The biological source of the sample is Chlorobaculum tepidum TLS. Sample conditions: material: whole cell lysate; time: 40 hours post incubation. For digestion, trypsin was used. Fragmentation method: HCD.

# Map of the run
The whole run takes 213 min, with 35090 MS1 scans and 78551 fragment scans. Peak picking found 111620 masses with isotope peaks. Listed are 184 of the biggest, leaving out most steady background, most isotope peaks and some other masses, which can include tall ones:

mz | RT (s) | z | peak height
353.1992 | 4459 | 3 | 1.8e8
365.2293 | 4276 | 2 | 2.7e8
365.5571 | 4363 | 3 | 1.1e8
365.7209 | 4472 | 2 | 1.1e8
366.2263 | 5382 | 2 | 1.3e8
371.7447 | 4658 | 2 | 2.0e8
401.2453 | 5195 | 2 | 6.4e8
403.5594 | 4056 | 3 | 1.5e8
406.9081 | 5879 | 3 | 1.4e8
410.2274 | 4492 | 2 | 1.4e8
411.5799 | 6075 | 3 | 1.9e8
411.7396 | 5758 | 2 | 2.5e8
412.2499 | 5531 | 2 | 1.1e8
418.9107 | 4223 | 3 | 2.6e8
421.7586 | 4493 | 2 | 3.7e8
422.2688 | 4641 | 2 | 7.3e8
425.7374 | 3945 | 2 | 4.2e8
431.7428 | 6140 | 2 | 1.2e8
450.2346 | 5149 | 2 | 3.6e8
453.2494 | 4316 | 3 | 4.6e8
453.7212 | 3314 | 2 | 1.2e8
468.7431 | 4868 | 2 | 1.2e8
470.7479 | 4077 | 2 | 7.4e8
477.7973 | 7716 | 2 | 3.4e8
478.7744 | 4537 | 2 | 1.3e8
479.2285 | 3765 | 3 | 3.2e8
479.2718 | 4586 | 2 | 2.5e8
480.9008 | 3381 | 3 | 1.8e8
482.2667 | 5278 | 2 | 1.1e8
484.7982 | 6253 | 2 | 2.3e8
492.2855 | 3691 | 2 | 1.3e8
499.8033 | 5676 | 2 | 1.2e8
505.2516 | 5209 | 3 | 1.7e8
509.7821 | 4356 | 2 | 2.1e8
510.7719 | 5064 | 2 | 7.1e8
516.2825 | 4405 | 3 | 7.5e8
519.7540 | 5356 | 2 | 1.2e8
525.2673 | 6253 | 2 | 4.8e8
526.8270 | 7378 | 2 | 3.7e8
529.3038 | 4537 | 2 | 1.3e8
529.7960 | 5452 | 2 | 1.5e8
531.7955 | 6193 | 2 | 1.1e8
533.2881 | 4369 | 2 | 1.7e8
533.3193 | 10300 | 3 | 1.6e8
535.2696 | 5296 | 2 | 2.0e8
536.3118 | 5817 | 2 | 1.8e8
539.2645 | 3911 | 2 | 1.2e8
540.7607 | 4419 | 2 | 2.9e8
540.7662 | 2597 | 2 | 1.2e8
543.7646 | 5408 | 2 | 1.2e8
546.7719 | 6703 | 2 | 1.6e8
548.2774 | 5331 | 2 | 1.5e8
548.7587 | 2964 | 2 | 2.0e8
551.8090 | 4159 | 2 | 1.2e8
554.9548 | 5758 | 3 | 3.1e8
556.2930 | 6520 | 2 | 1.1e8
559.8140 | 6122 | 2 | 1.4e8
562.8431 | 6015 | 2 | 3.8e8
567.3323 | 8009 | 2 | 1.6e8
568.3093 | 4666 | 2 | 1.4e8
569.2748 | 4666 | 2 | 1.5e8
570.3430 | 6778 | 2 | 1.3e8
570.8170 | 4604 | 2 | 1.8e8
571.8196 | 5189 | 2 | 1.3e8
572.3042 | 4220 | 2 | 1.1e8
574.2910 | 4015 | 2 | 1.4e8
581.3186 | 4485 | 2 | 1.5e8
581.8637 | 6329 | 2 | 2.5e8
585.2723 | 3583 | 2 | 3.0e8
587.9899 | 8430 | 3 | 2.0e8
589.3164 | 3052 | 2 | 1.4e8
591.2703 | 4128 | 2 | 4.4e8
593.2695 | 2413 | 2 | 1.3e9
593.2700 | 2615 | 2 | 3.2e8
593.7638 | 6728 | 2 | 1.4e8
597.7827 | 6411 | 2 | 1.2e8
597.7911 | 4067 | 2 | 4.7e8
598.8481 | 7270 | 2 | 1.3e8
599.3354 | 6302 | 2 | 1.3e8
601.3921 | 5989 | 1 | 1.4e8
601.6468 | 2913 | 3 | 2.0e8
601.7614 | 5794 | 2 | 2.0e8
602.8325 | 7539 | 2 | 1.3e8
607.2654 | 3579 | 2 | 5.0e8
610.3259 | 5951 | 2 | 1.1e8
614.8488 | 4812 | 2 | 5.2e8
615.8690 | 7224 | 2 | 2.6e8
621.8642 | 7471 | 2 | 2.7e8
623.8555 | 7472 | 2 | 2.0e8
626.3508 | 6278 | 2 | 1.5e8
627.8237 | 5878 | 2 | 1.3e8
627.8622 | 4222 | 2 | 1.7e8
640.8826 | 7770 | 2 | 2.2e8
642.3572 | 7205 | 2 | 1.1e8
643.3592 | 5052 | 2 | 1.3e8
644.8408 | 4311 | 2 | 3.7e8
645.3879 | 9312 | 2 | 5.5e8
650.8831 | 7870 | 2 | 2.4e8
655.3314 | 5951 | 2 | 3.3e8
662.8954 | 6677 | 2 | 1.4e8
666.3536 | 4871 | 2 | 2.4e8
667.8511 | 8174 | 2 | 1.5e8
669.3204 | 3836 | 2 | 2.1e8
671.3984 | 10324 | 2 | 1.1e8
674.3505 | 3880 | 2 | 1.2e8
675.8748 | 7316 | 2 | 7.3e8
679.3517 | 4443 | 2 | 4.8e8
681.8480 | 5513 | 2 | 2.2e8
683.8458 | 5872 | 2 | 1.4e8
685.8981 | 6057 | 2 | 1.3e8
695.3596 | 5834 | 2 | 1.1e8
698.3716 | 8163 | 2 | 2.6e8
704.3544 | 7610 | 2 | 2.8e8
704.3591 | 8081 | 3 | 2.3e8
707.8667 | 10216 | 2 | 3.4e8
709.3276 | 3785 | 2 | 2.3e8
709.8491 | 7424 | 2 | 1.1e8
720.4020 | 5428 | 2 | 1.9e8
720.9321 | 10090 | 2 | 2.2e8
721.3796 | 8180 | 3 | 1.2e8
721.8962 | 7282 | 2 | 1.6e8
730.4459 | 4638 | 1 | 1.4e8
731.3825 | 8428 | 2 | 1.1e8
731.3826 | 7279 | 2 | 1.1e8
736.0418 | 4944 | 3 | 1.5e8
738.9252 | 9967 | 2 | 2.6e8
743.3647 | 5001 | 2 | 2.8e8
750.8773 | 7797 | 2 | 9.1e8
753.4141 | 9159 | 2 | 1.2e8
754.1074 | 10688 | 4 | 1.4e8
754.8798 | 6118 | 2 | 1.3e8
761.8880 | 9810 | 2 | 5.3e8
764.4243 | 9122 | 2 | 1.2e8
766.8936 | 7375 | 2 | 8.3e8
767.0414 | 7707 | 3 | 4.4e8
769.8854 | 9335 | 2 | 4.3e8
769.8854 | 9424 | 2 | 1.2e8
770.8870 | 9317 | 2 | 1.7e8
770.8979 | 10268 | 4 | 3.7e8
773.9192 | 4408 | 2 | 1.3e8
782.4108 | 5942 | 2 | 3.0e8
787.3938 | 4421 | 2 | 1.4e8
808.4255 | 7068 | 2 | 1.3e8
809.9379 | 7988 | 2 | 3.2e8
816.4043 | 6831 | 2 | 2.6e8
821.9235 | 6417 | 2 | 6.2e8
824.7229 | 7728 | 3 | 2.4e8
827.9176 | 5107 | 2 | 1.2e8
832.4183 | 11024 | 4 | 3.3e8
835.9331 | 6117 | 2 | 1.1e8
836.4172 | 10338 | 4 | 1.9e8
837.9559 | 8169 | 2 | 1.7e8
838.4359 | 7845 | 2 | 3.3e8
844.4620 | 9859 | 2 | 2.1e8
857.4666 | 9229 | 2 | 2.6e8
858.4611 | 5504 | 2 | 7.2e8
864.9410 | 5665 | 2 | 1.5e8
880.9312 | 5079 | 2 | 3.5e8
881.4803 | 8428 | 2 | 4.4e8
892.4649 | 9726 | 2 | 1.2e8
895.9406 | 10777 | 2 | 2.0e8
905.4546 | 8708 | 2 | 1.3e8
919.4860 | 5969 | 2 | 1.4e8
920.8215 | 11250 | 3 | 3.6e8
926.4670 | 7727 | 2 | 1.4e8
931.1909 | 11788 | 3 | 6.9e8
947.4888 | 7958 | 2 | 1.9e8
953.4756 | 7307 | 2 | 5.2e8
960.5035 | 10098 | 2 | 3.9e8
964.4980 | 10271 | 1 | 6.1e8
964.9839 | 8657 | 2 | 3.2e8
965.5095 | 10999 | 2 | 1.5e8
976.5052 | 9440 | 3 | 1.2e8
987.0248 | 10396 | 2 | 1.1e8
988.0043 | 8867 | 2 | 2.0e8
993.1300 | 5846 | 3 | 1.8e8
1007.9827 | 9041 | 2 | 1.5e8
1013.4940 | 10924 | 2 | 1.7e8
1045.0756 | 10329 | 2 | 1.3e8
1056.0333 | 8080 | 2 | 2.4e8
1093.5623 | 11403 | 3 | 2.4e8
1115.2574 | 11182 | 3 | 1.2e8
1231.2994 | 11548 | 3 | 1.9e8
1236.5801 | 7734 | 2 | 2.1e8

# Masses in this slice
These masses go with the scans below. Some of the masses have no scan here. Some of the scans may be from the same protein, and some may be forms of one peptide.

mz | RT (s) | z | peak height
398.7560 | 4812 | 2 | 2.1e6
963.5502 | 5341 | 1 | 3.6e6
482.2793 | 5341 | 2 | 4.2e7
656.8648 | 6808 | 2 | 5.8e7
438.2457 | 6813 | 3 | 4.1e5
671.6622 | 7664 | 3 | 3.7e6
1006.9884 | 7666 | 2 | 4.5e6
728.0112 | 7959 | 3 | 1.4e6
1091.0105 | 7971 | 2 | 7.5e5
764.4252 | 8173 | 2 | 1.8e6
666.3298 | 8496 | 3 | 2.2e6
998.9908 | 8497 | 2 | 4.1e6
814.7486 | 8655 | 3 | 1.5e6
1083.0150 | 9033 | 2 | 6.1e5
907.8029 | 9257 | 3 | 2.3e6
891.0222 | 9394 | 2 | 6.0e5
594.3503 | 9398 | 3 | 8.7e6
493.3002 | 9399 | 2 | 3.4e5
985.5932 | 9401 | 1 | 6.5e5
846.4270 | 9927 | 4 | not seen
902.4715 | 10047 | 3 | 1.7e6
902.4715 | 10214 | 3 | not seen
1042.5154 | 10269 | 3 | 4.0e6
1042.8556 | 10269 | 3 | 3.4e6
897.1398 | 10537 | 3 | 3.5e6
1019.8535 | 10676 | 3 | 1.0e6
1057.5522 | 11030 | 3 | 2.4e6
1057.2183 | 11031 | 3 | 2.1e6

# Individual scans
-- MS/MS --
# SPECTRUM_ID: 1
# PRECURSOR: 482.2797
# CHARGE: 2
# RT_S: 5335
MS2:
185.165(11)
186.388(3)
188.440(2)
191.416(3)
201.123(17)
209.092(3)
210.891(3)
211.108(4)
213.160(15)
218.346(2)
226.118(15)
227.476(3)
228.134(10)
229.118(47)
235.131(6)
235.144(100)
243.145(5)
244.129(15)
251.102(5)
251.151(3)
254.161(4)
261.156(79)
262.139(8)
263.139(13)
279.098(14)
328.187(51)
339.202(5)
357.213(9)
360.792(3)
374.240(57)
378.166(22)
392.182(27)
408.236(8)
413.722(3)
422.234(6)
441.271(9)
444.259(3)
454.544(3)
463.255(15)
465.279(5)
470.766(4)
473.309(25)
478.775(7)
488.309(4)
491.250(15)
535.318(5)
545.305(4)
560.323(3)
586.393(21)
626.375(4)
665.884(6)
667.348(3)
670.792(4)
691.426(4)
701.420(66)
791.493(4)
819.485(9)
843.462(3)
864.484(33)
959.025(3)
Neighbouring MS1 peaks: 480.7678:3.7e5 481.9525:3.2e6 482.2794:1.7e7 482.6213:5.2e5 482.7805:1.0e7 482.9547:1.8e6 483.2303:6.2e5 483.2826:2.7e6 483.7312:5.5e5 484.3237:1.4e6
Top candidate: VYDLVINK
ID confidence: 0.99
From: AcrB/AcrD/AcrF family protein (CT2047, Q8KAV4)
Peak labels: 261.156 = y2 | 374.240 = y3 | 473.309 = y4 | 586.393 = y5 | 701.420 = y6 | 864.484 = y7 | 263.139 = b2 | 378.166 = b3 | 491.250 = b4 | 243.145 = y2-H2O | 244.129 = y2-NH3 | 357.213 = y3-NH3 | 235.144 = a2 | 463.255 = a4 | 185.165 = internal-LV-CO | 201.123 = internal-DL-CO | 213.160 = internal-LV | 228.134 = internal-IN | 229.118 = internal-DL | 251.102 = internal-YD-CO | 279.098 = internal-YD | 328.187 = internal-DLV | 392.182 = internal-YDL | 441.271 = internal-DLVI

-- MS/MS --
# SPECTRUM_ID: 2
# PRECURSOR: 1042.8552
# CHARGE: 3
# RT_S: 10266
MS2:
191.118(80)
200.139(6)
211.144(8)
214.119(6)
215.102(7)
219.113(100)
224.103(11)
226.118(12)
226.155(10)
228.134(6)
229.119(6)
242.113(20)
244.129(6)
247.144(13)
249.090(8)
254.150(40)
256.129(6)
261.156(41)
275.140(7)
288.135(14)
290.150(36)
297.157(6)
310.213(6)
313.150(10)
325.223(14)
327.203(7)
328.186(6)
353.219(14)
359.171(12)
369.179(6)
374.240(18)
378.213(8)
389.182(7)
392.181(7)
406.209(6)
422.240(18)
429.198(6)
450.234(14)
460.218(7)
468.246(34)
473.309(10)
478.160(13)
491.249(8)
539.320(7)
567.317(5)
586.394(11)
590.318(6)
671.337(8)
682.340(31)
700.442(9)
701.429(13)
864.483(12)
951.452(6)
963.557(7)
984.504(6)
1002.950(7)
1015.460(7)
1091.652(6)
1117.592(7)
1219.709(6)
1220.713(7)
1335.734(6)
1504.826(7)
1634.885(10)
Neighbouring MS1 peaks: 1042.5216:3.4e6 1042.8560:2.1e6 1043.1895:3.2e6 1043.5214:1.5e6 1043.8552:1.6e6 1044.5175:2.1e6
Top candidate: AFASTPGVVDVDWM[Oxidation]VEADQKVYDLVINK at M+1
ID confidence: 0.65
Also possible: AFASTPGVVDVDW[Oxidation]MVEADQKVYDLVINK at M+1, 0.10; AFASTP[Oxidation]GVVDVDWMVEADQKVYDLVINK at M+1, 0.10
Localization is not certain.
From: AcrB/AcrD/AcrF family protein (CT2047, Q8KAV4)
Peak labels (best match): 261.156 = y2 | 374.240 = y3 | 473.309 = y4 | 586.394 = y5 | 701.429 = y6 | 864.483 = y7 | 963.557 = y8 | 1091.652 = y9 | 1219.709 = y10 | 219.113 = b2 | 290.150 = b3 | 244.129 = y2-NH3 | 359.171 = b4-H2O | 460.218 = b5-H2O | 191.118 = a2 | 200.139 = internal-IN-CO | 215.102 = internal-VD | 228.134 = internal-IN | 229.119 = internal-VE | 254.150 = internal-PGV | 256.129 = internal-TPG | 327.203 = internal-VIN | 328.186 = internal-DLV | 353.219 = internal-PGVV | 392.181 = internal-YDL | 429.198 = internal-VDVD | 468.246 = internal-PGVVD | 491.249 = internal-VYDL | 567.317 = internal-PGVVDV | 1220.713 = y10 isotope

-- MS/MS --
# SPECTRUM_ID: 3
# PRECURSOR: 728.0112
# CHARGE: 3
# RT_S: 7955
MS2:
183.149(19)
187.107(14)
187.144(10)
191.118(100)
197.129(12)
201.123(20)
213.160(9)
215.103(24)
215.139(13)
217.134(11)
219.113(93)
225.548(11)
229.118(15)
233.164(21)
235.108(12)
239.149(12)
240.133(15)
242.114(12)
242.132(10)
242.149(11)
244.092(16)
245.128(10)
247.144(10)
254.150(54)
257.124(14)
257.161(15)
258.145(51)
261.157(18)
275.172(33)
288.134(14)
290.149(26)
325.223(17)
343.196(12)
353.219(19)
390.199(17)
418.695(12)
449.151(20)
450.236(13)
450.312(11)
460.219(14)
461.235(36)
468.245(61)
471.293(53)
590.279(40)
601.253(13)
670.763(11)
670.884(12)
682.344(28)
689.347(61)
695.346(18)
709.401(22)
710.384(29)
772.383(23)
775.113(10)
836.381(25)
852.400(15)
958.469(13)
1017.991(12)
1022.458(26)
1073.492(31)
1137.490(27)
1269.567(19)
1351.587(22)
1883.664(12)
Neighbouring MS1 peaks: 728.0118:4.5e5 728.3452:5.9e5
Top candidate: AFASTPGVVDVDWM[Oxidation]VEADQK at M+1
ID confidence: 0.99
From: AcrB/AcrD/AcrF family protein (CT2047, Q8KAV4)
Peak labels: 275.172 = y2 | 390.199 = y3 | 461.235 = y4 | 590.279 = y5 | 689.347 = y6 | 836.381 = y7 | 418.695 = y7++ | 1022.458 = y8 | 1137.490 = y9 | 1351.587 = y11 | 852.400 = y15++ | 219.113 = b2 | 290.149 = b3 | 257.161 = y2-H2O | 258.145 = y2-NH3 | 772.383 = y7-CH4SO | 958.469 = y8-CH4SO | 1073.492 = y9-CH4SO | 460.219 = b5-H2O | 191.118 = a2 | 187.107 = internal-VD-CO | 201.123 = internal-VE-CO | 215.103 = internal-VD | 229.118 = internal-VE | 244.092 = internal-DQ | 254.150 = internal-PGV | 353.219 = internal-PGVV | 449.151 = internal-DWM[Oxidation] | 468.245 = internal-PGVVD

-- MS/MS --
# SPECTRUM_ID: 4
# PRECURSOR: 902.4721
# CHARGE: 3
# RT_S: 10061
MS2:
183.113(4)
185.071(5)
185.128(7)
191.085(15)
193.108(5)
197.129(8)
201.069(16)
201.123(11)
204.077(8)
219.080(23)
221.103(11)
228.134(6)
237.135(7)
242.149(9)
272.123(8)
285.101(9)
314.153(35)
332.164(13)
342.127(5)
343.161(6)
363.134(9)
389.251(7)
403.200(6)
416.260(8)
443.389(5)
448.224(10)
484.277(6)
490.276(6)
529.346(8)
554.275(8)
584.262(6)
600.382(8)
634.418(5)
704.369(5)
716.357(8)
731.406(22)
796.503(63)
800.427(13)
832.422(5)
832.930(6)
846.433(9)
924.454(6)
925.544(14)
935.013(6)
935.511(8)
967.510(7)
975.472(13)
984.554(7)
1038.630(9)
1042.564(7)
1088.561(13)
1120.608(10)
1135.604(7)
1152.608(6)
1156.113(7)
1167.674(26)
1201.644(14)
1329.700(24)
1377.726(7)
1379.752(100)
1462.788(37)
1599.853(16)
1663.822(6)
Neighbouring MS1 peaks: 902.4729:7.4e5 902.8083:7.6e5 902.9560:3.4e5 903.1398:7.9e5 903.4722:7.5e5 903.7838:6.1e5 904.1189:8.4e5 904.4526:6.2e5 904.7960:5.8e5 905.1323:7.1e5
Top candidate: MSLAGVDVGLVHM[Oxidation]PDEIEPVAIQLR
ID confidence: 0.99
From: AcrB/AcrD/AcrF family protein (CT2047, Q8KAV4)
Peak labels: 416.260 = y3 | 529.346 = y4 | 600.382 = y5 | 796.503 = y7 | 925.544 = y8 | 1038.630 = y9 | 1167.674 = y10 | 1379.752 = y12 | 832.422 = y14++ | 219.080 = b2 | 332.164 = b3 | 403.200 = b4 | 1042.564 = b11 | 1462.788 = y13-CH4SO | 1599.853 = y14-CH4SO | 800.427 = y14-CH4SO++ | 201.069 = b2-H2O | 314.153 = b3-H2O | 191.085 = a2 | 183.113 = internal-SL-H2O | 185.128 = internal-LA | 197.129 = internal-PV | 201.123 = internal-SL | 228.134 = internal-AGV | 237.135 = internal-VH | 242.149 = internal-IQ | 272.123 = internal-GVD | 285.101 = internal-HM[Oxidation] | 342.127 = internal-PDE | 343.161 = internal-AGVD | 832.930 = y14++ isotope

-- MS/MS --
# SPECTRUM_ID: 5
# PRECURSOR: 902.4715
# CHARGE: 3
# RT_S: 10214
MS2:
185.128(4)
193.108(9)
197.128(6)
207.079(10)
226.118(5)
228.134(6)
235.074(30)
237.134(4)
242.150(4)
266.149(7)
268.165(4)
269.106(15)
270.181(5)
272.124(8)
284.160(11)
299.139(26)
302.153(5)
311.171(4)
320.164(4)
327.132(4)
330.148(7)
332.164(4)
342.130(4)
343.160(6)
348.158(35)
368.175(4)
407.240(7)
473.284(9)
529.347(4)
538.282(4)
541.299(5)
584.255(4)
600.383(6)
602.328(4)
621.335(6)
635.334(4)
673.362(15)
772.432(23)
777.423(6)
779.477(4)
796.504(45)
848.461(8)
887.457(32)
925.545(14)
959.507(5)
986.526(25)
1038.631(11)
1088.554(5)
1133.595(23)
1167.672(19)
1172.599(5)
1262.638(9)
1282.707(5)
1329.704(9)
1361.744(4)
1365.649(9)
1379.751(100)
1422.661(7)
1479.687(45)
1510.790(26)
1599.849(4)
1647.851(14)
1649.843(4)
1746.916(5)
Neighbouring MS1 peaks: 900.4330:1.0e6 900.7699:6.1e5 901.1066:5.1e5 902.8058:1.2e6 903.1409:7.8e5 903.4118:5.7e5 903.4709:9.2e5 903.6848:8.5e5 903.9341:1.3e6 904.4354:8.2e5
Same precursor as scan 4, but 3 min later. A modification may sit on another residue here, which would move the fragments between the two sites. Shared peaks include scan 4's y4, y5, y7, y8, y9, y10 and y12.
Top candidate: M[Oxidation]SLAGVDVGLVHMPDEIEPVAIQLR
ID confidence: 0.99
From: AcrB/AcrD/AcrF family protein (CT2047, Q8KAV4)
Peak labels: 529.347 = y4 | 600.383 = y5 | 796.504 = y7 | 925.545 = y8 | 1038.631 = y9 | 1167.672 = y10 | 1282.707 = y11 | 1379.751 = y12 | 1510.790 = y13 | 1647.851 = y14 | 1746.916 = y15 | 235.074 = b2 | 348.158 = b3 | 779.477 = y7-NH3 | 1361.744 = y12-H2O | 284.160 = b3-CH4SO | 330.148 = b3-H2O | 207.079 = a2 | 320.164 = a3 | 185.128 = internal-LA | 197.128 = internal-PV | 228.134 = internal-AGV | 237.134 = internal-VH | 242.150 = internal-IQ | 268.165 = internal-PVA | 269.106 = internal-HM | 270.181 = internal-VGL | 272.124 = internal-GVD | 342.130 = internal-PDE | 343.160 = internal-AGVD | 368.175 = internal-VHM | 407.240 = internal-GLVH | 584.255 = internal-PDEIE

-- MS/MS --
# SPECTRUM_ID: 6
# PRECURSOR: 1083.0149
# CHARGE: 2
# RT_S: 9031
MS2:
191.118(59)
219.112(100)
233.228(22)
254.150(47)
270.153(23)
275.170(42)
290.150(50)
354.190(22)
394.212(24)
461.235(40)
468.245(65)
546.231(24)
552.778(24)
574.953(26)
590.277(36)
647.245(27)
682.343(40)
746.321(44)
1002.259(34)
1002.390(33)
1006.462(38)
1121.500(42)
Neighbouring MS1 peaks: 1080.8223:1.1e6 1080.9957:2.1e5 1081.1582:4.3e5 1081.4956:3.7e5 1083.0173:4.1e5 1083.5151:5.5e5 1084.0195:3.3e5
Top candidate: AFASTPGVVDVDWMVEADQK
ID confidence: 0.90
From: AcrB/AcrD/AcrF family protein (CT2047, Q8KAV4)
Peak labels: 275.170 = y2 | 461.235 = y4 | 590.277 = y5 | 1006.462 = y8 | 1121.500 = y9 | 219.112 = b2 | 290.150 = b3 | 191.118 = a2 | 254.150 = internal-PGV | 468.245 = internal-PGVVD

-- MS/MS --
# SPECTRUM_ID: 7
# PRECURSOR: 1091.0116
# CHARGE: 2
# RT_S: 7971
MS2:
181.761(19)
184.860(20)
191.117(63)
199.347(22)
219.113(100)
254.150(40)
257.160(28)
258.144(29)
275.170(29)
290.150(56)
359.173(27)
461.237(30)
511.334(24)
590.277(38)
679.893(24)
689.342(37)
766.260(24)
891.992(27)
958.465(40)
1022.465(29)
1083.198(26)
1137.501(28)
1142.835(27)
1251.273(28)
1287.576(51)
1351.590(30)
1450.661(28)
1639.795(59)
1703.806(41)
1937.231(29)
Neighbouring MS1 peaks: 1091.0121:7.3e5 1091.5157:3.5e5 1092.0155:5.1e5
Against scan 6, this peptide measures about 15.99 Da heavier. Recurring here: scan 6's b2, b3, y2, y4 and y5. Moved by the same mass: scan 6's y8 to 1022.465, y9 to 1137.501.
Top candidate: AFASTPGVVDVDWM[Oxidation]VEADQK
ID confidence: 0.99
From: AcrB/AcrD/AcrF family protein (CT2047, Q8KAV4)
Peak labels: 275.170 = y2 | 461.237 = y4 | 590.277 = y5 | 689.342 = y6 | 1022.465 = y8 | 1137.501 = y9 | 1351.590 = y11 | 1450.661 = y12 | 1703.806 = y15 | 219.113 = b2 | 290.150 = b3 | 257.160 = y2-H2O | 258.144 = y2-NH3 | 958.465 = y8-CH4SO | 1639.795 = y15-CH4SO | 359.173 = b4-H2O | 191.117 = a2 | 254.150 = internal-PGV

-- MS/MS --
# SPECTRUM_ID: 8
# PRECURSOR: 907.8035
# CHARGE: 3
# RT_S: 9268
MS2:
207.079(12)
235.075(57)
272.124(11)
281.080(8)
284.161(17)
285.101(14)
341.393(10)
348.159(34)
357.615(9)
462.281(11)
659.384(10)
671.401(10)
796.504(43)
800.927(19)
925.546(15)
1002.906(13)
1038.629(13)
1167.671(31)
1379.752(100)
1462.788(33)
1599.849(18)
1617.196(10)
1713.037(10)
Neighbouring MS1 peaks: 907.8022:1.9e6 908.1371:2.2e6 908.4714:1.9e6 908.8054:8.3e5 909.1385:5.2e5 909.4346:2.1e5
Against scan 4, this peptide measures about 15.99 Da heavier. Recurring here: scan 4's y7, y8, y9, y10 and y12. Shifted by that mass: scan 4's b2 to 235.075, b3 to 348.159.
Top candidate: M[Oxidation]SLAGVDVGLVHM[Oxidation]PDEIEPVAIQLR
ID confidence: 0.90
From: AcrB/AcrD/AcrF family protein (CT2047, Q8KAV4)
Peak labels: 796.504 = y7 | 925.546 = y8 | 1038.629 = y9 | 1167.671 = y10 | 1379.752 = y12 | 235.075 = b2 | 348.159 = b3 | 1462.788 = y13-CH4SO | 1599.849 = y14-CH4SO | 284.161 = b3-CH4SO | 207.079 = a2 | 272.124 = internal-GVD | 285.101 = internal-HM[Oxidation]

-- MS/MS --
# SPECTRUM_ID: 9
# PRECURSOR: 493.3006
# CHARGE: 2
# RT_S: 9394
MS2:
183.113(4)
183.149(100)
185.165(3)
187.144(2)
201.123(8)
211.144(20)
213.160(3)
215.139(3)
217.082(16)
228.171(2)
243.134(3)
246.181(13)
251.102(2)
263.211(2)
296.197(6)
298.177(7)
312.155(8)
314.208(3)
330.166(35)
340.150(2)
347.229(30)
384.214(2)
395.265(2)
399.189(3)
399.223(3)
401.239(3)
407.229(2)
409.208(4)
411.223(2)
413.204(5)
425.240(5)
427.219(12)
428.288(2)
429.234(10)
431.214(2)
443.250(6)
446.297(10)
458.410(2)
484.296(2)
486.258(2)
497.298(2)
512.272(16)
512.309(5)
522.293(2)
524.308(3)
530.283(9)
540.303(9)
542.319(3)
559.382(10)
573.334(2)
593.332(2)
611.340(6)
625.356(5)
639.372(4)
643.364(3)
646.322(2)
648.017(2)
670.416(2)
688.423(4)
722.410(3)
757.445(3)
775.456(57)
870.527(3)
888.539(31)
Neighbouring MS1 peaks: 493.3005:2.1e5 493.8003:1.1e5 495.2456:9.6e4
Top candidate: PLSELVTVK
ID confidence: 0.99
From: AcrB/AcrD/AcrF family protein (CT2047, Q8KAV4)
Peak labels: 246.181 = y2 | 347.229 = y3 | 446.297 = y4 | 559.382 = y5 | 688.423 = y6 | 775.456 = y7 | 888.539 = y8 | 211.144 = b2 | 298.177 = b3 | 427.219 = b4 | 540.303 = b5 | 639.372 = b6 | 228.171 = y2-H2O | 428.288 = y4-H2O | 215.139 = y4-NH3++ | 670.416 = y6-H2O | 757.445 = y7-H2O | 870.527 = y8-H2O | 409.208 = b4-H2O | 522.293 = b5-H2O | 722.410 = b7-H2O | 183.149 = a2 | 399.223 = a4 | 512.309 = a5 | 484.296 = precursor-H2O++ | 183.113 = internal-LS-H2O | 185.165 = internal-LV-CO | 201.123 = internal-LS | 213.160 = internal-LV | 217.082 = internal-SE | 243.134 = internal-EL | 296.197 = internal-LVT-H2O | 312.155 = internal-LSE-H2O | 314.208 = internal-LVT | 330.166 = internal-LSE | 429.234 = internal-SELV | 443.250 = internal-LSEL

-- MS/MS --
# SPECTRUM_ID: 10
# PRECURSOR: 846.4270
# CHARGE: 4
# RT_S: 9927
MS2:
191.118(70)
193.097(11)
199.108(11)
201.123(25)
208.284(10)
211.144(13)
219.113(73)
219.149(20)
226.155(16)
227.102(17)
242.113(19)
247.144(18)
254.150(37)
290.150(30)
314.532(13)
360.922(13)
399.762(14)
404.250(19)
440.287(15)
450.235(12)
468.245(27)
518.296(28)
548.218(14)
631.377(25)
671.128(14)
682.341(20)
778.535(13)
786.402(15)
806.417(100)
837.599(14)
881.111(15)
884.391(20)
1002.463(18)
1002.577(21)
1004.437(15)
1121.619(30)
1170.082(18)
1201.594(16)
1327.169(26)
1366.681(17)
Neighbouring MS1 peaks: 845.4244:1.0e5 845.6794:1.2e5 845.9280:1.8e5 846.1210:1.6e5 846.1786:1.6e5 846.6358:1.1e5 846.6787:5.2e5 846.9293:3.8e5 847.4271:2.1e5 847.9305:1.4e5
Top candidate: AFASTPGVVDVDWM[Oxidation]VEADQKVYDLVINKEK
ID confidence: 0.60
Also possible: anything else, 0.40
From: AcrB/AcrD/AcrF family protein (CT2047, Q8KAV4), if the peptide is right
Peak labels: 404.250 = y3 | 518.296 = y4 | 631.377 = y5 | 1121.619 = y9 | 1170.082 = y19++ | 219.113 = b2 | 290.150 = b3 | 191.118 = a2 | 254.150 = internal-PGV | 440.287 = internal-LVIN | 468.245 = internal-PGVVD | 548.218 = internal-VDWM[Oxidation]

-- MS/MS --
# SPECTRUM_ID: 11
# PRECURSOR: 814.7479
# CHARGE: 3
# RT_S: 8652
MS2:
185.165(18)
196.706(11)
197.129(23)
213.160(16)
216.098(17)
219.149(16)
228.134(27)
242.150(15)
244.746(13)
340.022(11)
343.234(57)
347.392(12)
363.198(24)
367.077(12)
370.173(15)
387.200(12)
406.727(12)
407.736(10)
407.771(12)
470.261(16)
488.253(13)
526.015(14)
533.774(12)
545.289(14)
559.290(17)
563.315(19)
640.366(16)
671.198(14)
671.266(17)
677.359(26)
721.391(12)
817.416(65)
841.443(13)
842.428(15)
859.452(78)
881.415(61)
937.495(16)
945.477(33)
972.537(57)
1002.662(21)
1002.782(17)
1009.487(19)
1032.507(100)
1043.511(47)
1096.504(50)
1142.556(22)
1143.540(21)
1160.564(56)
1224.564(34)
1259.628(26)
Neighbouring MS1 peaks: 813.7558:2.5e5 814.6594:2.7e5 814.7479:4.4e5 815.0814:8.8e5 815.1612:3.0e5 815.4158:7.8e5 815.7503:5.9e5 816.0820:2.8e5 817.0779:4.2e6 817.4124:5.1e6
Top candidate: TSLKDLSNIFVQSQGM[Oxidation]NSLTSR
ID confidence: 0.90
From: AcrB/AcrD/AcrF family protein (CT2047, Q8KAV4)
Peak labels: 363.198 = y3 | 563.315 = y5 | 677.359 = y6 | 881.415 = y8 | 1096.504 = y10 | 1224.564 = y11 | 545.289 = b5 | 859.452 = b8 | 972.537 = b9 | 817.416 = y8-CH4SO | 945.477 = y9-CH4SO | 1032.507 = y10-CH4SO | 1160.564 = y11-CH4SO | 1259.628 = y12-CH4SO | 640.366 = b6-H2O | 841.443 = b8-H2O | 842.428 = b8-NH3

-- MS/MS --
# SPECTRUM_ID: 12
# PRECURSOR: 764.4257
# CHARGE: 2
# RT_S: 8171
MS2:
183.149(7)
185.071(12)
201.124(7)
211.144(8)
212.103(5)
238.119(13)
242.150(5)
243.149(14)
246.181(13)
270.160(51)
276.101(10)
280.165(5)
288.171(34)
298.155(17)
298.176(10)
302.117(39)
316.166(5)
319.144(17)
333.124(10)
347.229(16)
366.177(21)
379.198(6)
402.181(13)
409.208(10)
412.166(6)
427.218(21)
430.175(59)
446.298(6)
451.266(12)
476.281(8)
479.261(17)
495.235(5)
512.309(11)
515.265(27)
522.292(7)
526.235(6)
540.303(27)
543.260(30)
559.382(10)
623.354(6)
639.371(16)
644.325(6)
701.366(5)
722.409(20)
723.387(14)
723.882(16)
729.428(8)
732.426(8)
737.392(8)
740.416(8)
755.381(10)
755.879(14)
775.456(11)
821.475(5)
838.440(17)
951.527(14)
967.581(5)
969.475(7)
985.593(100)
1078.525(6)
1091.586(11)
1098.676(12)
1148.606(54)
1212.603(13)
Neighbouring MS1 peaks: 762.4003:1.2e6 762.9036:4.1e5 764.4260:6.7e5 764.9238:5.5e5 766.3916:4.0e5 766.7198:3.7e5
Relative to scan 9, the neutral mass is about 542.25 Da heavier. The peaks in common include that scan's y2, y3, y4, y5 and y7. Shifted by that mass: that scan's b4 to 969.475 (b9 here).
Top candidate: PGM[Oxidation]QIPLSELVTVK
ID confidence: 0.85
Also possible: P[Oxidation]GMQIPLSELVTVK, 0.15
Localization is not certain.
From: AcrB/AcrD/AcrF family protein (CT2047, Q8KAV4)
Peak labels (best match): 246.181 = y2 | 347.229 = y3 | 446.298 = y4 | 559.382 = y5 | 775.456 = y7 | 985.593 = y9 | 1098.676 = y10 | 302.117 = b3 | 430.175 = b4 | 543.260 = b5 | 969.475 = b9 | 967.581 = y9-H2O | 238.119 = b3-CH4SO | 366.177 = b4-CH4SO | 412.166 = b4-H2O | 479.261 = b5-CH4SO | 526.235 = b5-NH3 | 402.181 = a4 | 515.265 = a5 | 732.426 = precursor-CH4SO++ | 280.165 = internal-PLS-H2O | 298.176 = internal-PLS | 333.124 = internal-GM[Oxidation]Q | 427.218 = internal-PLSE | 540.303 = internal-PLSEL | 639.371 = internal-PLSELV

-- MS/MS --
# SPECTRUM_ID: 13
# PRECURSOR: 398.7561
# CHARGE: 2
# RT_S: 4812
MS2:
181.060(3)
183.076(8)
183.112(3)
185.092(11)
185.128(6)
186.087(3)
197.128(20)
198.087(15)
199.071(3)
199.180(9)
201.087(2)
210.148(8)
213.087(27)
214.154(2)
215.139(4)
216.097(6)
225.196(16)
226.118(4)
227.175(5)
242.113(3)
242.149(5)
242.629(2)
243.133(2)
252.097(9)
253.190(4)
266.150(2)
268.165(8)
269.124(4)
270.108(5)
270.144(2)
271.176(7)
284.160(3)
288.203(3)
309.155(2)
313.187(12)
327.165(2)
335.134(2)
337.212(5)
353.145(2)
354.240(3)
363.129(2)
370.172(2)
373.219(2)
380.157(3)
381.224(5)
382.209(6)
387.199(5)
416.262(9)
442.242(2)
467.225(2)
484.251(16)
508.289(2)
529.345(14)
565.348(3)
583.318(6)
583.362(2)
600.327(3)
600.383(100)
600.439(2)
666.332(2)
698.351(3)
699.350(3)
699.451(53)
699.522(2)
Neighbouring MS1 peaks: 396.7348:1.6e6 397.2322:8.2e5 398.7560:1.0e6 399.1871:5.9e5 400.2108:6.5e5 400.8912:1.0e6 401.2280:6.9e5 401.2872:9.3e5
Compared with scan 4, this peptide measures about 1908.90 Da lighter. Recurring here: scan 4's y3, y4 and y5.
Top candidate: PVAIQLR
ID confidence: 0.98
From: AcrB/AcrD/AcrF family protein (CT2047, Q8KAV4)
Peak labels: 288.203 = y2 | 416.262 = y3 | 529.345 = y4 | 600.383 = y5 | 699.451 = y6 | 197.128 = b2 | 268.165 = b3 | 271.176 = y2-NH3 | 583.362 = y5-NH3 | 185.128 = internal-AI | 214.154 = internal-IQ-CO | 242.149 = internal-IQ | 313.187 = internal-AIQ

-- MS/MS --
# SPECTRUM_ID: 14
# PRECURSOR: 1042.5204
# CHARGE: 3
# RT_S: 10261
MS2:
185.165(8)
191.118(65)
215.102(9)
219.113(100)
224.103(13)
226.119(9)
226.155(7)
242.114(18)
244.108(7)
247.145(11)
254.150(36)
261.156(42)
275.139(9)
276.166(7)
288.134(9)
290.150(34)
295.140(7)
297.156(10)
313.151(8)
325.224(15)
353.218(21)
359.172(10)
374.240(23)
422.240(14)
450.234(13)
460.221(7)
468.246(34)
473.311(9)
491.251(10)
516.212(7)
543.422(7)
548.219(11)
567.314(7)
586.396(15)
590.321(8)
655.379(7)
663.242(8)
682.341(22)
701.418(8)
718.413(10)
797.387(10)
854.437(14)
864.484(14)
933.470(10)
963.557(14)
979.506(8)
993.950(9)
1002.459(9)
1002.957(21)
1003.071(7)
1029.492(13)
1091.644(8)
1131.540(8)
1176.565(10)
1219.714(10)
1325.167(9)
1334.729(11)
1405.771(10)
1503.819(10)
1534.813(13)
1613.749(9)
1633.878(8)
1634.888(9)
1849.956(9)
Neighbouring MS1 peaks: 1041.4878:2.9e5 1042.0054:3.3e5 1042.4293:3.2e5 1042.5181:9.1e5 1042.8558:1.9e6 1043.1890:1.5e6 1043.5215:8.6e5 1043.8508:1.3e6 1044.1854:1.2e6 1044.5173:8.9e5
Relative to scan 7, this peptide measures about 944.53 Da heavier. Shared peaks include scan 7's b2 and b3. Shifted by that mass: scan 7's y2 to 1219.714 (y10 here), y4 to 1405.771 (y12 here), y5 to 1534.813 (y13 here), y6 to 1633.878 (y14 here).
Top candidate: AFASTPGVVDVDWM[Oxidation]VEADQKVYDLVINK
ID confidence: 0.99
From: AcrB/AcrD/AcrF family protein (CT2047, Q8KAV4)
Peak labels: 261.156 = y2 | 374.240 = y3 | 473.311 = y4 | 586.396 = y5 | 701.418 = y6 | 864.484 = y7 | 963.557 = y8 | 1091.644 = y9 | 1219.714 = y10 | 1334.729 = y11 | 1405.771 = y12 | 1534.813 = y13 | 1633.878 = y14 | 219.113 = b2 | 290.150 = b3 | 1131.540 = b21++ | 359.172 = b4-H2O | 460.221 = b5-H2O | 191.118 = a2 | 215.102 = internal-VD | 254.150 = internal-PGV | 353.218 = internal-PGVV | 468.246 = internal-PGVVD | 491.251 = internal-VYDL | 516.212 = internal-DVDW | 548.219 = internal-VDWM[Oxidation] | 567.314 = internal-PGVVDV | 1634.888 = y14 isotope

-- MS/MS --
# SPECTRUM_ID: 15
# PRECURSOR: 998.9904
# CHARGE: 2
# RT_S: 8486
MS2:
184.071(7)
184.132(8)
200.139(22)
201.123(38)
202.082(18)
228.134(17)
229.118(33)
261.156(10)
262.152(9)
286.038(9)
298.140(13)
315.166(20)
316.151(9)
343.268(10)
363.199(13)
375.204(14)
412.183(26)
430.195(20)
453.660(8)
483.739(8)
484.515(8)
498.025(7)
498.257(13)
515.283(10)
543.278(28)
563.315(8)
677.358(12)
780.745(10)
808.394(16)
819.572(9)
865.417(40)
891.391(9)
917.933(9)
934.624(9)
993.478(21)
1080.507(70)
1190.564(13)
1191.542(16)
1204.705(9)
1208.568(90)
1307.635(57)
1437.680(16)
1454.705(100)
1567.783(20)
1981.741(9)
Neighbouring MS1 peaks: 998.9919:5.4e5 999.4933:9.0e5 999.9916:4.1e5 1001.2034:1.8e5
Relative to scan 11, the neutral mass is about 445.26 Da lighter. Recurring here: scan 11's y3, y5 and y6.
Top candidate: DLSNIFVQSQGMNSLTSR
ID confidence: 0.99
From: AcrB/AcrD/AcrF family protein (CT2047, Q8KAV4)
Peak labels: 262.152 = y2 | 363.199 = y3 | 563.315 = y5 | 677.358 = y6 | 808.394 = y7 | 865.417 = y8 | 993.478 = y9 | 1080.507 = y10 | 1208.568 = y11 | 1307.635 = y12 | 1454.705 = y13 | 1567.783 = y14 | 229.118 = b2 | 316.151 = b3 | 430.195 = b4 | 543.278 = b5 | 1190.564 = y11-H2O | 1191.542 = y11-NH3 | 1437.680 = y13-NH3 | 298.140 = b3-H2O | 412.183 = b4-H2O | 201.123 = a2 | 515.283 = a5 | 184.071 = internal-SN-H2O | 200.139 = internal-NI-CO | 202.082 = internal-SN | 228.134 = internal-NI | 315.166 = internal-LSN | 375.204 = internal-NIF

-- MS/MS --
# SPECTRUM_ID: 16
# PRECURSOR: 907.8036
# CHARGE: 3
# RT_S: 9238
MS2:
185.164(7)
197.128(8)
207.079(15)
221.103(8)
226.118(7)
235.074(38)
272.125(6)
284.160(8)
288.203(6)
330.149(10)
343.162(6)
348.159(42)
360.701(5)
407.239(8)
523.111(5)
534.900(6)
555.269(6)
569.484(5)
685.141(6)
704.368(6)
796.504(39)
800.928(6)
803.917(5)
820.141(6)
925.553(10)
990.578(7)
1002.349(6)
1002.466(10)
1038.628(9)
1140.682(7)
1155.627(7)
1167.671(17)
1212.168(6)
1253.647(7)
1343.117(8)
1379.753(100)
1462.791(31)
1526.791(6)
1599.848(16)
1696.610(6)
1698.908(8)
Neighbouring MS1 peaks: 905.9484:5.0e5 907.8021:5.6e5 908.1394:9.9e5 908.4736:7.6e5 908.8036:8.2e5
Same precursor as scan 8. Recurring here: scan 8's b2, b3, y7, y8, y9, y10 and y12.
Top candidate: M[Oxidation]SLAGVDVGLVHM[Oxidation]PDEIEPVAIQLR
ID confidence: 0.90
From: AcrB/AcrD/AcrF family protein (CT2047, Q8KAV4)
Peak labels: 288.203 = y2 | 796.504 = y7 | 925.553 = y8 | 1038.628 = y9 | 1167.671 = y10 | 1379.753 = y12 | 1526.791 = y13 | 235.074 = b2 | 348.159 = b3 | 1462.791 = y13-CH4SO | 1599.848 = y14-CH4SO | 1698.908 = y15-CH4SO | 284.160 = b3-CH4SO | 330.149 = b3-H2O | 207.079 = a2 | 197.128 = internal-PV | 272.125 = internal-GVD | 343.162 = internal-AGVD | 407.239 = internal-GLVH

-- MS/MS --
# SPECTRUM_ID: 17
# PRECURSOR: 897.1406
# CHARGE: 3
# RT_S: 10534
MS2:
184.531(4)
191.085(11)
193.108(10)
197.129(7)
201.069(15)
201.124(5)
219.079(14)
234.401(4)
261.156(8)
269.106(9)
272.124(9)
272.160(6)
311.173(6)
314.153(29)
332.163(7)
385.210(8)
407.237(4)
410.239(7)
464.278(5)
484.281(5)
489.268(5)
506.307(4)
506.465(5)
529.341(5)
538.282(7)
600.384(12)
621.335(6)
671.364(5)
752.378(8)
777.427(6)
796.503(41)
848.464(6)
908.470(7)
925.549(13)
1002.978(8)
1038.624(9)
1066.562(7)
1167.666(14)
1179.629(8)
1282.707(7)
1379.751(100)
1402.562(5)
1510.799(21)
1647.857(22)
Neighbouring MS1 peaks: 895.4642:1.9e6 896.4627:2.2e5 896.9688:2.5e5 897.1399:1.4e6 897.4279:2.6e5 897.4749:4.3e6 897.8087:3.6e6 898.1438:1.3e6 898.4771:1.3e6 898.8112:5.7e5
Against scan 5, the neutral mass is about 15.99 Da lighter. The peaks in common include that scan's y7, y8, y9, y10, y11, y12, y13 and y14. Moved by the same mass: that scan's b2 to 219.079, b3 to 332.163.
Top candidate: MSLAGVDVGLVHMPDEIEPVAIQLR
ID confidence: 0.99
From: AcrB/AcrD/AcrF family protein (CT2047, Q8KAV4)
Peak labels: 529.341 = y4 | 600.384 = y5 | 796.503 = y7 | 925.549 = y8 | 1038.624 = y9 | 1167.666 = y10 | 1282.707 = y11 | 1379.751 = y12 | 1510.799 = y13 | 1647.857 = y14 | 219.079 = b2 | 332.163 = b3 | 1179.629 = b12 | 201.069 = b2-H2O | 314.153 = b3-H2O | 191.085 = a2 | 197.129 = internal-PV | 201.124 = internal-SL | 269.106 = internal-HM | 272.124 = internal-GVD | 272.160 = internal-SLA | 385.210 = internal-DVGL | 407.237 = internal-GLVH

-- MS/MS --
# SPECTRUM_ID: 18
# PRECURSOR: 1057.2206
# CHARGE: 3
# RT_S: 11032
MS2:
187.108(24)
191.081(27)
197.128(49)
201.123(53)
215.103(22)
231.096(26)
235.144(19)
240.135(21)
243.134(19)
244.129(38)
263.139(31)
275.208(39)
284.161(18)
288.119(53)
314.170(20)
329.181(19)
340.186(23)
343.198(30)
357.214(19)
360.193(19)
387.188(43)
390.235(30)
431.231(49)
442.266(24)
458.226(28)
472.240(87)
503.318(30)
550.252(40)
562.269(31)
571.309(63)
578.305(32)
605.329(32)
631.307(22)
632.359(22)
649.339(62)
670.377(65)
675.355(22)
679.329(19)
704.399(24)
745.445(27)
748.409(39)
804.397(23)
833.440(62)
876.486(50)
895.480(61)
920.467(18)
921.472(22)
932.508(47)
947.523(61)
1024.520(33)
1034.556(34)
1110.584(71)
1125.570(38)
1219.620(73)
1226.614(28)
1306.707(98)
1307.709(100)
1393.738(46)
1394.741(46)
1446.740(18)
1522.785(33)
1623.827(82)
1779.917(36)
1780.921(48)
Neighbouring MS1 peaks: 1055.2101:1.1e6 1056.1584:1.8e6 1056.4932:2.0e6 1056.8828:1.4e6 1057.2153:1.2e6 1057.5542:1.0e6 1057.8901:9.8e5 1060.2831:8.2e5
Top candidate: DLKDVVYVTADVAGVTESPVYAMLELDKK at M+1
ID confidence: 0.99
From: AcrB/AcrD/AcrF family protein (CT2047, Q8KAV4)
Peak labels: 275.208 = y2 | 390.235 = y3 | 503.318 = y4 | 632.359 = y5 | 745.445 = y6 | 876.486 = y7 | 947.523 = y8 | 1110.584 = y9 | 605.329 = y10++ | 1306.707 = y11 | 1393.738 = y12 | 1522.785 = y13 | 1623.827 = y14 | 1779.917 = y16 | 357.214 = b3 | 472.240 = b4 | 571.309 = b5 | 670.377 = b6 | 833.440 = b7 | 932.508 = b8 | 1219.620 = b11 | 1446.740 = b14 | 187.108 = y3-NH3++ | 1024.520 = y19-NH3++ | 340.186 = b3-NH3 | 201.123 = a2 | 197.128 = internal-PV | 215.103 = internal-DV | 231.096 = internal-TE | 235.144 = internal-VY-CO | 243.134 = internal-LE | 244.129 = internal-KD | 263.139 = internal-VY | 284.161 = internal-SPV | 288.119 = internal-TAD | 314.170 = internal-DVV | 329.181 = internal-AGVT | 343.198 = internal-KDV | 360.193 = internal-PVY | 387.188 = internal-VTAD | 431.231 = internal-PVYA | 442.266 = internal-KDVV | 562.269 = internal-PVYAM | 675.355 = internal-PVYAML | 1307.709 = y11 isotope | 1394.741 = y12 isotope | 1780.921 = y16 isotope

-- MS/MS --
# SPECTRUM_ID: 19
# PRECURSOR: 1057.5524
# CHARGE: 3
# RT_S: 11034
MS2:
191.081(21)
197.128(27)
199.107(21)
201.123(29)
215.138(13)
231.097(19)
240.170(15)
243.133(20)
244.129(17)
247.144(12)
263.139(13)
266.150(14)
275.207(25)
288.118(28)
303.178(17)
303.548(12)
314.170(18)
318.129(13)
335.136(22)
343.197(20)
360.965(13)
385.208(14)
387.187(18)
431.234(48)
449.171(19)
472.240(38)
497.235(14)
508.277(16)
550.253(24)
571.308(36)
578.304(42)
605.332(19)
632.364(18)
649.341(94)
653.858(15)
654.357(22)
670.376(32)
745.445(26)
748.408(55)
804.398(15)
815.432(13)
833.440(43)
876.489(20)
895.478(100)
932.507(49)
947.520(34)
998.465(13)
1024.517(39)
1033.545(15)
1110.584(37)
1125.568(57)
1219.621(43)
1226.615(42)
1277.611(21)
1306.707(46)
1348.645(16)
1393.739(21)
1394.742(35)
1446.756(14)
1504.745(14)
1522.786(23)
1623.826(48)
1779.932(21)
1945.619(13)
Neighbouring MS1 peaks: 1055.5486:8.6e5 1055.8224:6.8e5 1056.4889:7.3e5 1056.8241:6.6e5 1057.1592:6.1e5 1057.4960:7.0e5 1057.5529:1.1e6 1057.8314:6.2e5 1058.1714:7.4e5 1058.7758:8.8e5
Top candidate: DLKDVVYVTADVAGVTESPVYAMLELDKK at M+2
ID confidence: 0.99
From: AcrB/AcrD/AcrF family protein (CT2047, Q8KAV4)
Peak labels: 275.207 = y2 | 632.364 = y5 | 745.445 = y6 | 876.489 = y7 | 947.520 = y8 | 1110.584 = y9 | 605.332 = y10++ | 1306.707 = y11 | 653.858 = y11++ | 1393.739 = y12 | 1522.786 = y13 | 1623.826 = y14 | 1779.932 = y16 | 472.240 = b4 | 571.308 = b5 | 670.376 = b6 | 833.440 = b7 | 932.507 = b8 | 1033.545 = b9 | 1219.621 = b11 | 1446.756 = b14 | 1024.517 = y19-NH3++ | 815.432 = b7-H2O | 508.277 = b9-H2O++ | 201.123 = a2 | 197.128 = internal-PV | 215.138 = internal-LE-CO | 231.097 = internal-TE | 243.133 = internal-LE | 244.129 = internal-KD | 263.139 = internal-VY | 288.118 = internal-TAD | 314.170 = internal-DVV | 318.129 = internal-TES | 343.197 = internal-KDV | 387.187 = internal-VTAD | 654.357 = y11++ isotope | 1394.742 = y12 isotope

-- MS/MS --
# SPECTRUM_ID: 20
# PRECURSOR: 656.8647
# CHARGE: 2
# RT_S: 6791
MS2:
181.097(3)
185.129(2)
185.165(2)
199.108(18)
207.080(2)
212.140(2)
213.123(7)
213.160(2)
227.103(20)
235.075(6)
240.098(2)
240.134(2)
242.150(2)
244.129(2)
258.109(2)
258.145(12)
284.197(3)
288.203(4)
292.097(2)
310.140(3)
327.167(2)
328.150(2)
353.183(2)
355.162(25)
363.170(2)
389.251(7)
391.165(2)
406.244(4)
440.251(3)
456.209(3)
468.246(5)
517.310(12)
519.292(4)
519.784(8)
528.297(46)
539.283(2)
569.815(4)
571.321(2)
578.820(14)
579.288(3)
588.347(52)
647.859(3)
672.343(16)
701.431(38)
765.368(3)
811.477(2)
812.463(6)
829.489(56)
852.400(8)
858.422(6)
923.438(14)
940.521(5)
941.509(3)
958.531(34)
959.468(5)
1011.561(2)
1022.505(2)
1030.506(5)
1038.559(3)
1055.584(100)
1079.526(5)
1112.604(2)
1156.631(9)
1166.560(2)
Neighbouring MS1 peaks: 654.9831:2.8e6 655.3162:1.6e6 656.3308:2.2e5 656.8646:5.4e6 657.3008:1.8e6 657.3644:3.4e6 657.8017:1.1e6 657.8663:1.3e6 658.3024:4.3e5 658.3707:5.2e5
Top candidate: GVTPEQIAQTLR
ID confidence: 0.99
From: AcrB/AcrD/AcrF family protein (CT2047, Q8KAV4)
Peak labels: 288.203 = y2 | 389.251 = y3 | 517.310 = y4 | 588.347 = y5 | 701.431 = y6 | 829.489 = y7 | 958.531 = y8 | 1055.584 = y9 | 528.297 = y9++ | 1156.631 = y10 | 578.820 = y10++ | 258.145 = b3 | 571.321 = y5-NH3 | 811.477 = y7-H2O | 812.463 = y7-NH3 | 406.244 = y7-H2O++ | 940.521 = y8-H2O | 941.509 = y8-NH3 | 1038.559 = y9-NH3 | 519.292 = y9-H2O++ | 519.784 = y9-NH3++ | 569.815 = y10-H2O++ | 240.134 = b3-H2O | 647.859 = precursor-H2O++ | 181.097 = internal-TP-H2O | 185.129 = internal-IA | 199.108 = internal-TP | 227.103 = internal-PE | 240.098 = internal-EQ-H2O | 242.150 = internal-QI | 258.109 = internal-EQ | 310.140 = internal-TPE-H2O | 328.150 = internal-TPE | 355.162 = internal-PEQ | 456.209 = internal-TPEQ | 468.246 = internal-PEQI | 539.283 = internal-PEQIA
Probable second peptide in the scan: M[Oxidation]SGVASWFQER [z=2] - 235.075 = b2 | 292.097 = b3 | 391.165 = b4 | 579.288 = y4 | 765.368 = y5 | 852.400 = y6 | 923.438 = y7 | 1022.505 = y8 | 1079.526 = y9 | 1166.560 = y10

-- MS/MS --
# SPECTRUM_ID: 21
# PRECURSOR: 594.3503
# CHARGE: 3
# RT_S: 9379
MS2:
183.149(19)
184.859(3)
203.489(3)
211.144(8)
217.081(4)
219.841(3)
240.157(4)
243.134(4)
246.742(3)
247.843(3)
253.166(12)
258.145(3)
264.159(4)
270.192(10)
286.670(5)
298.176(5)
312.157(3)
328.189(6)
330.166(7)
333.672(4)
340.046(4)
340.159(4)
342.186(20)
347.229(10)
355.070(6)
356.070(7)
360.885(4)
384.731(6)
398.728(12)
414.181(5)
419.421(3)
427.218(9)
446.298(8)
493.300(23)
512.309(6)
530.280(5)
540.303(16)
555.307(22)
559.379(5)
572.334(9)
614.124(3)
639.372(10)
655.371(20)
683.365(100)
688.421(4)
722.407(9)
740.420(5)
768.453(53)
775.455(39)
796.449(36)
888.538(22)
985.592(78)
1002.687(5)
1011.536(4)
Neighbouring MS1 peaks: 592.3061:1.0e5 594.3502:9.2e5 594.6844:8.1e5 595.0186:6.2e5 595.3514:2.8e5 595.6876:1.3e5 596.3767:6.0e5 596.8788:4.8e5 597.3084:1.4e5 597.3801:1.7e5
Against scan 9, this peptide measures about 795.44 Da heavier. The two peak together, so the shorter may have broken off the longer in the ion source. The peaks in common include scan 9's y3, y4, y5, y6, y7 and y8.
Top candidate: LRPGMQIPLSELVTVK
ID confidence: 0.99
From: AcrB/AcrD/AcrF family protein (CT2047, Q8KAV4)
Peak labels: 347.229 = y3 | 446.298 = y4 | 559.379 = y5 | 688.421 = y6 | 775.455 = y7 | 888.538 = y8 | 985.592 = y9 | 493.300 = y9++ | 270.192 = b2 | 555.307 = b5 | 683.365 = b6 | 342.186 = b6++ | 796.449 = b7 | 398.728 = b7++ | 253.166 = b2-NH3 | 333.672 = b6-NH3++ | 655.371 = a6 | 768.453 = a7 | 183.149 = internal-IP-CO | 211.144 = internal-IP | 217.081 = internal-SE | 243.134 = internal-EL | 298.176 = internal-PLS | 312.157 = internal-LSE-H2O | 330.166 = internal-LSE | 414.181 = internal-PGMQ | 427.218 = internal-PLSE | 540.303 = internal-PLSEL | 639.372 = internal-PLSELV

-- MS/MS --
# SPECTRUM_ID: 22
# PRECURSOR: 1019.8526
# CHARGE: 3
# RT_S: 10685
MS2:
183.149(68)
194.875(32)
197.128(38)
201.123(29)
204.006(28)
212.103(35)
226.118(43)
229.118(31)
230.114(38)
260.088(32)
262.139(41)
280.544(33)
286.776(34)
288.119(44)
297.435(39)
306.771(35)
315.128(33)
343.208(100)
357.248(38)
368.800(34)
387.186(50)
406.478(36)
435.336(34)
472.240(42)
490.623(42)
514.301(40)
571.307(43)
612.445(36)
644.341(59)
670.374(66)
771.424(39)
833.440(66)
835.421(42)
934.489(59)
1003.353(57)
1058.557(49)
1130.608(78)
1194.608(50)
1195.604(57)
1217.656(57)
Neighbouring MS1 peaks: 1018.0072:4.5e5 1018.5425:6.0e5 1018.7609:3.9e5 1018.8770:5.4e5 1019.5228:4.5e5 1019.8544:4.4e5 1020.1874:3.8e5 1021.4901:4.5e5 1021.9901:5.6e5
Top candidate: DLKDVVYVTADVAGVTESPVYAM[Oxidation]LELDK at M+1
ID confidence: 0.90
From: AcrB/AcrD/AcrF family protein (CT2047, Q8KAV4)
Peak labels: 262.139 = y2 | 835.421 = y7 | 1194.608 = y10 | 229.118 = b2 | 472.240 = b4 | 571.307 = b5 | 670.374 = b6 | 833.440 = b7 | 771.424 = y7-CH4SO | 934.489 = y8-CH4SO | 1130.608 = y10-CH4SO | 201.123 = a2 | 288.119 = internal-TAD | 387.186 = internal-VTAD | 1195.604 = y10 isotope

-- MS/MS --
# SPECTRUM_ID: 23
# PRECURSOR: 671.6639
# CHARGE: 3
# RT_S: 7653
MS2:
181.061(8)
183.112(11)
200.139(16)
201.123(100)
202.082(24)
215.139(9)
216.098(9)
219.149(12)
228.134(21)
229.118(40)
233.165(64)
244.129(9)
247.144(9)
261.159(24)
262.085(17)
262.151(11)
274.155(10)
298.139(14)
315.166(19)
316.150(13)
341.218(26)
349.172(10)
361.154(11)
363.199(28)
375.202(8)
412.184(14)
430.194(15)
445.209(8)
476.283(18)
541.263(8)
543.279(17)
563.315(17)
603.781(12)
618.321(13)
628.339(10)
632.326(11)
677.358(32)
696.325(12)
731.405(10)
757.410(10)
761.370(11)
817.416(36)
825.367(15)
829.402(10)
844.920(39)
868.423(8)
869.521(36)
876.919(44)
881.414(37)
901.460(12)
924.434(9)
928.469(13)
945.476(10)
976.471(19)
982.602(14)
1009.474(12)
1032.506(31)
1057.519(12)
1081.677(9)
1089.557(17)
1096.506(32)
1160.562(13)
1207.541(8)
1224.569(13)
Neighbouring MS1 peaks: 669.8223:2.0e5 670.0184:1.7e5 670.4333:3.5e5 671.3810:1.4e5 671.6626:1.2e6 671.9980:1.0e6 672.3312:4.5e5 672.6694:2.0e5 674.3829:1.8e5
Compared with scan 15, the neutral mass is about 16.00 Da heavier. Recurring here: scan 15's b2, b3, b4, b5, y2, y3, y5 and y6. Shifted by that mass: that scan's y8 to 881.414, y9 to 1009.474, y10 to 1096.506, y11 to 1224.569.
Top candidate: DLSNIFVQSQGM[Oxidation]NSLTSR
ID confidence: 0.99
From: AcrB/AcrD/AcrF family protein (CT2047, Q8KAV4)
Peak labels: 262.151 = y2 | 363.199 = y3 | 476.283 = y4 | 563.315 = y5 | 677.358 = y6 | 881.414 = y8 | 1009.474 = y9 | 1096.506 = y10 | 1224.569 = y11 | 229.118 = b2 | 316.150 = b3 | 430.194 = b4 | 543.279 = b5 | 817.416 = y8-CH4SO | 945.476 = y9-CH4SO | 1032.506 = y10-CH4SO | 1160.562 = y11-CH4SO | 1207.541 = y11-NH3 | 603.781 = y11-H2O++ | 298.139 = b3-H2O | 412.184 = b4-H2O | 201.123 = a2 | 315.166 = internal-LSN | 375.202 = internal-NIF

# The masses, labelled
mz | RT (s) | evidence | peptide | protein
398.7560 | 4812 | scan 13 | PVAIQLR | AcrB/AcrD/AcrF family protein (Q8KAV4)
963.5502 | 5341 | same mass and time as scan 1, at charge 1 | VYDLVINK | AcrB/AcrD/AcrF family protein (Q8KAV4)
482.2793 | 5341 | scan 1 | VYDLVINK | AcrB/AcrD/AcrF family protein (Q8KAV4)
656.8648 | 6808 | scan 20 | GVTPEQIAQTLR | AcrB/AcrD/AcrF family protein (Q8KAV4)
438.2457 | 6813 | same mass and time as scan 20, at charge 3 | GVTPEQIAQTLR | AcrB/AcrD/AcrF family protein (Q8KAV4)
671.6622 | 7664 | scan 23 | DLSNIFVQSQGM[Oxidation]NSLTSR | AcrB/AcrD/AcrF family protein (Q8KAV4)
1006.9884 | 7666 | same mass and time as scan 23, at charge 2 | DLSNIFVQSQGM[Oxidation]NSLTSR | AcrB/AcrD/AcrF family protein (Q8KAV4)
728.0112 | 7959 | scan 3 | AFASTPGVVDVDWM[Oxidation]VEADQK at M+1 | AcrB/AcrD/AcrF family protein (Q8KAV4)
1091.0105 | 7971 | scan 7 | AFASTPGVVDVDWM[Oxidation]VEADQK | AcrB/AcrD/AcrF family protein (Q8KAV4)
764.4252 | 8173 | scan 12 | PGM[Oxidation]QIPLSELVTVK (site uncertain) | AcrB/AcrD/AcrF family protein (Q8KAV4)
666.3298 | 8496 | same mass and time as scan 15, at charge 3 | DLSNIFVQSQGMNSLTSR | AcrB/AcrD/AcrF family protein (Q8KAV4)
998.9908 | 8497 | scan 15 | DLSNIFVQSQGMNSLTSR | AcrB/AcrD/AcrF family protein (Q8KAV4)
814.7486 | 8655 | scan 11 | TSLKDLSNIFVQSQGM[Oxidation]NSLTSR | AcrB/AcrD/AcrF family protein (Q8KAV4)
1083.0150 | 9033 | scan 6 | AFASTPGVVDVDWMVEADQK | AcrB/AcrD/AcrF family protein (Q8KAV4)
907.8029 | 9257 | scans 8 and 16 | M[Oxidation]SLAGVDVGLVHM[Oxidation]PDEIEPVAIQLR | AcrB/AcrD/AcrF family protein (Q8KAV4)
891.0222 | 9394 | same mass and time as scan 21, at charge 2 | LRPGMQIPLSELVTVK | AcrB/AcrD/AcrF family protein (Q8KAV4)
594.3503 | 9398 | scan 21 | LRPGMQIPLSELVTVK | AcrB/AcrD/AcrF family protein (Q8KAV4)
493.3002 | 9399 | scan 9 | PLSELVTVK | AcrB/AcrD/AcrF family protein (Q8KAV4)
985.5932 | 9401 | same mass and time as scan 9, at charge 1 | PLSELVTVK | AcrB/AcrD/AcrF family protein (Q8KAV4)
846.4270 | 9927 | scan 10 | AFASTPGVVDVDWM[Oxidation]VEADQKVYDLVINKEK (uncertain) | AcrB/AcrD/AcrF family protein (Q8KAV4), if the peptide is right
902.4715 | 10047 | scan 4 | MSLAGVDVGLVHM[Oxidation]PDEIEPVAIQLR | AcrB/AcrD/AcrF family protein (Q8KAV4)
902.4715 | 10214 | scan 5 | M[Oxidation]SLAGVDVGLVHMPDEIEPVAIQLR | AcrB/AcrD/AcrF family protein (Q8KAV4)
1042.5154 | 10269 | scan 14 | AFASTPGVVDVDWM[Oxidation]VEADQKVYDLVINK | AcrB/AcrD/AcrF family protein (Q8KAV4)
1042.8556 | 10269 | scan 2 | AFASTPGVVDVDWM[Oxidation]VEADQKVYDLVINK at M+1 (site uncertain) | AcrB/AcrD/AcrF family protein (Q8KAV4)
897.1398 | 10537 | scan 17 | MSLAGVDVGLVHMPDEIEPVAIQLR | AcrB/AcrD/AcrF family protein (Q8KAV4)
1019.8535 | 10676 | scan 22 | DLKDVVYVTADVAGVTESPVYAM[Oxidation]LELDK at M+1 | AcrB/AcrD/AcrF family protein (Q8KAV4)
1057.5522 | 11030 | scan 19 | DLKDVVYVTADVAGVTESPVYAMLELDKK at M+2 | AcrB/AcrD/AcrF family protein (Q8KAV4)
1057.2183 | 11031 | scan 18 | DLKDVVYVTADVAGVTESPVYAMLELDKK at M+1 | AcrB/AcrD/AcrF family protein (Q8KAV4)

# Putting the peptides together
- Scans 1, 2, 3, 4, 5, 6, 7, 8, 9, 11, 12, 13, 14, 15, 16, 17, 18, 19, 20, 21, 22 and 23: 13 peptides of AcrB/AcrD/AcrF family protein (CT2047, Q8KAV4). These scans cover residues 714-741, 748-784, 791-828 and 840-868 of its 1077 residues. Scan 10 may belong here too.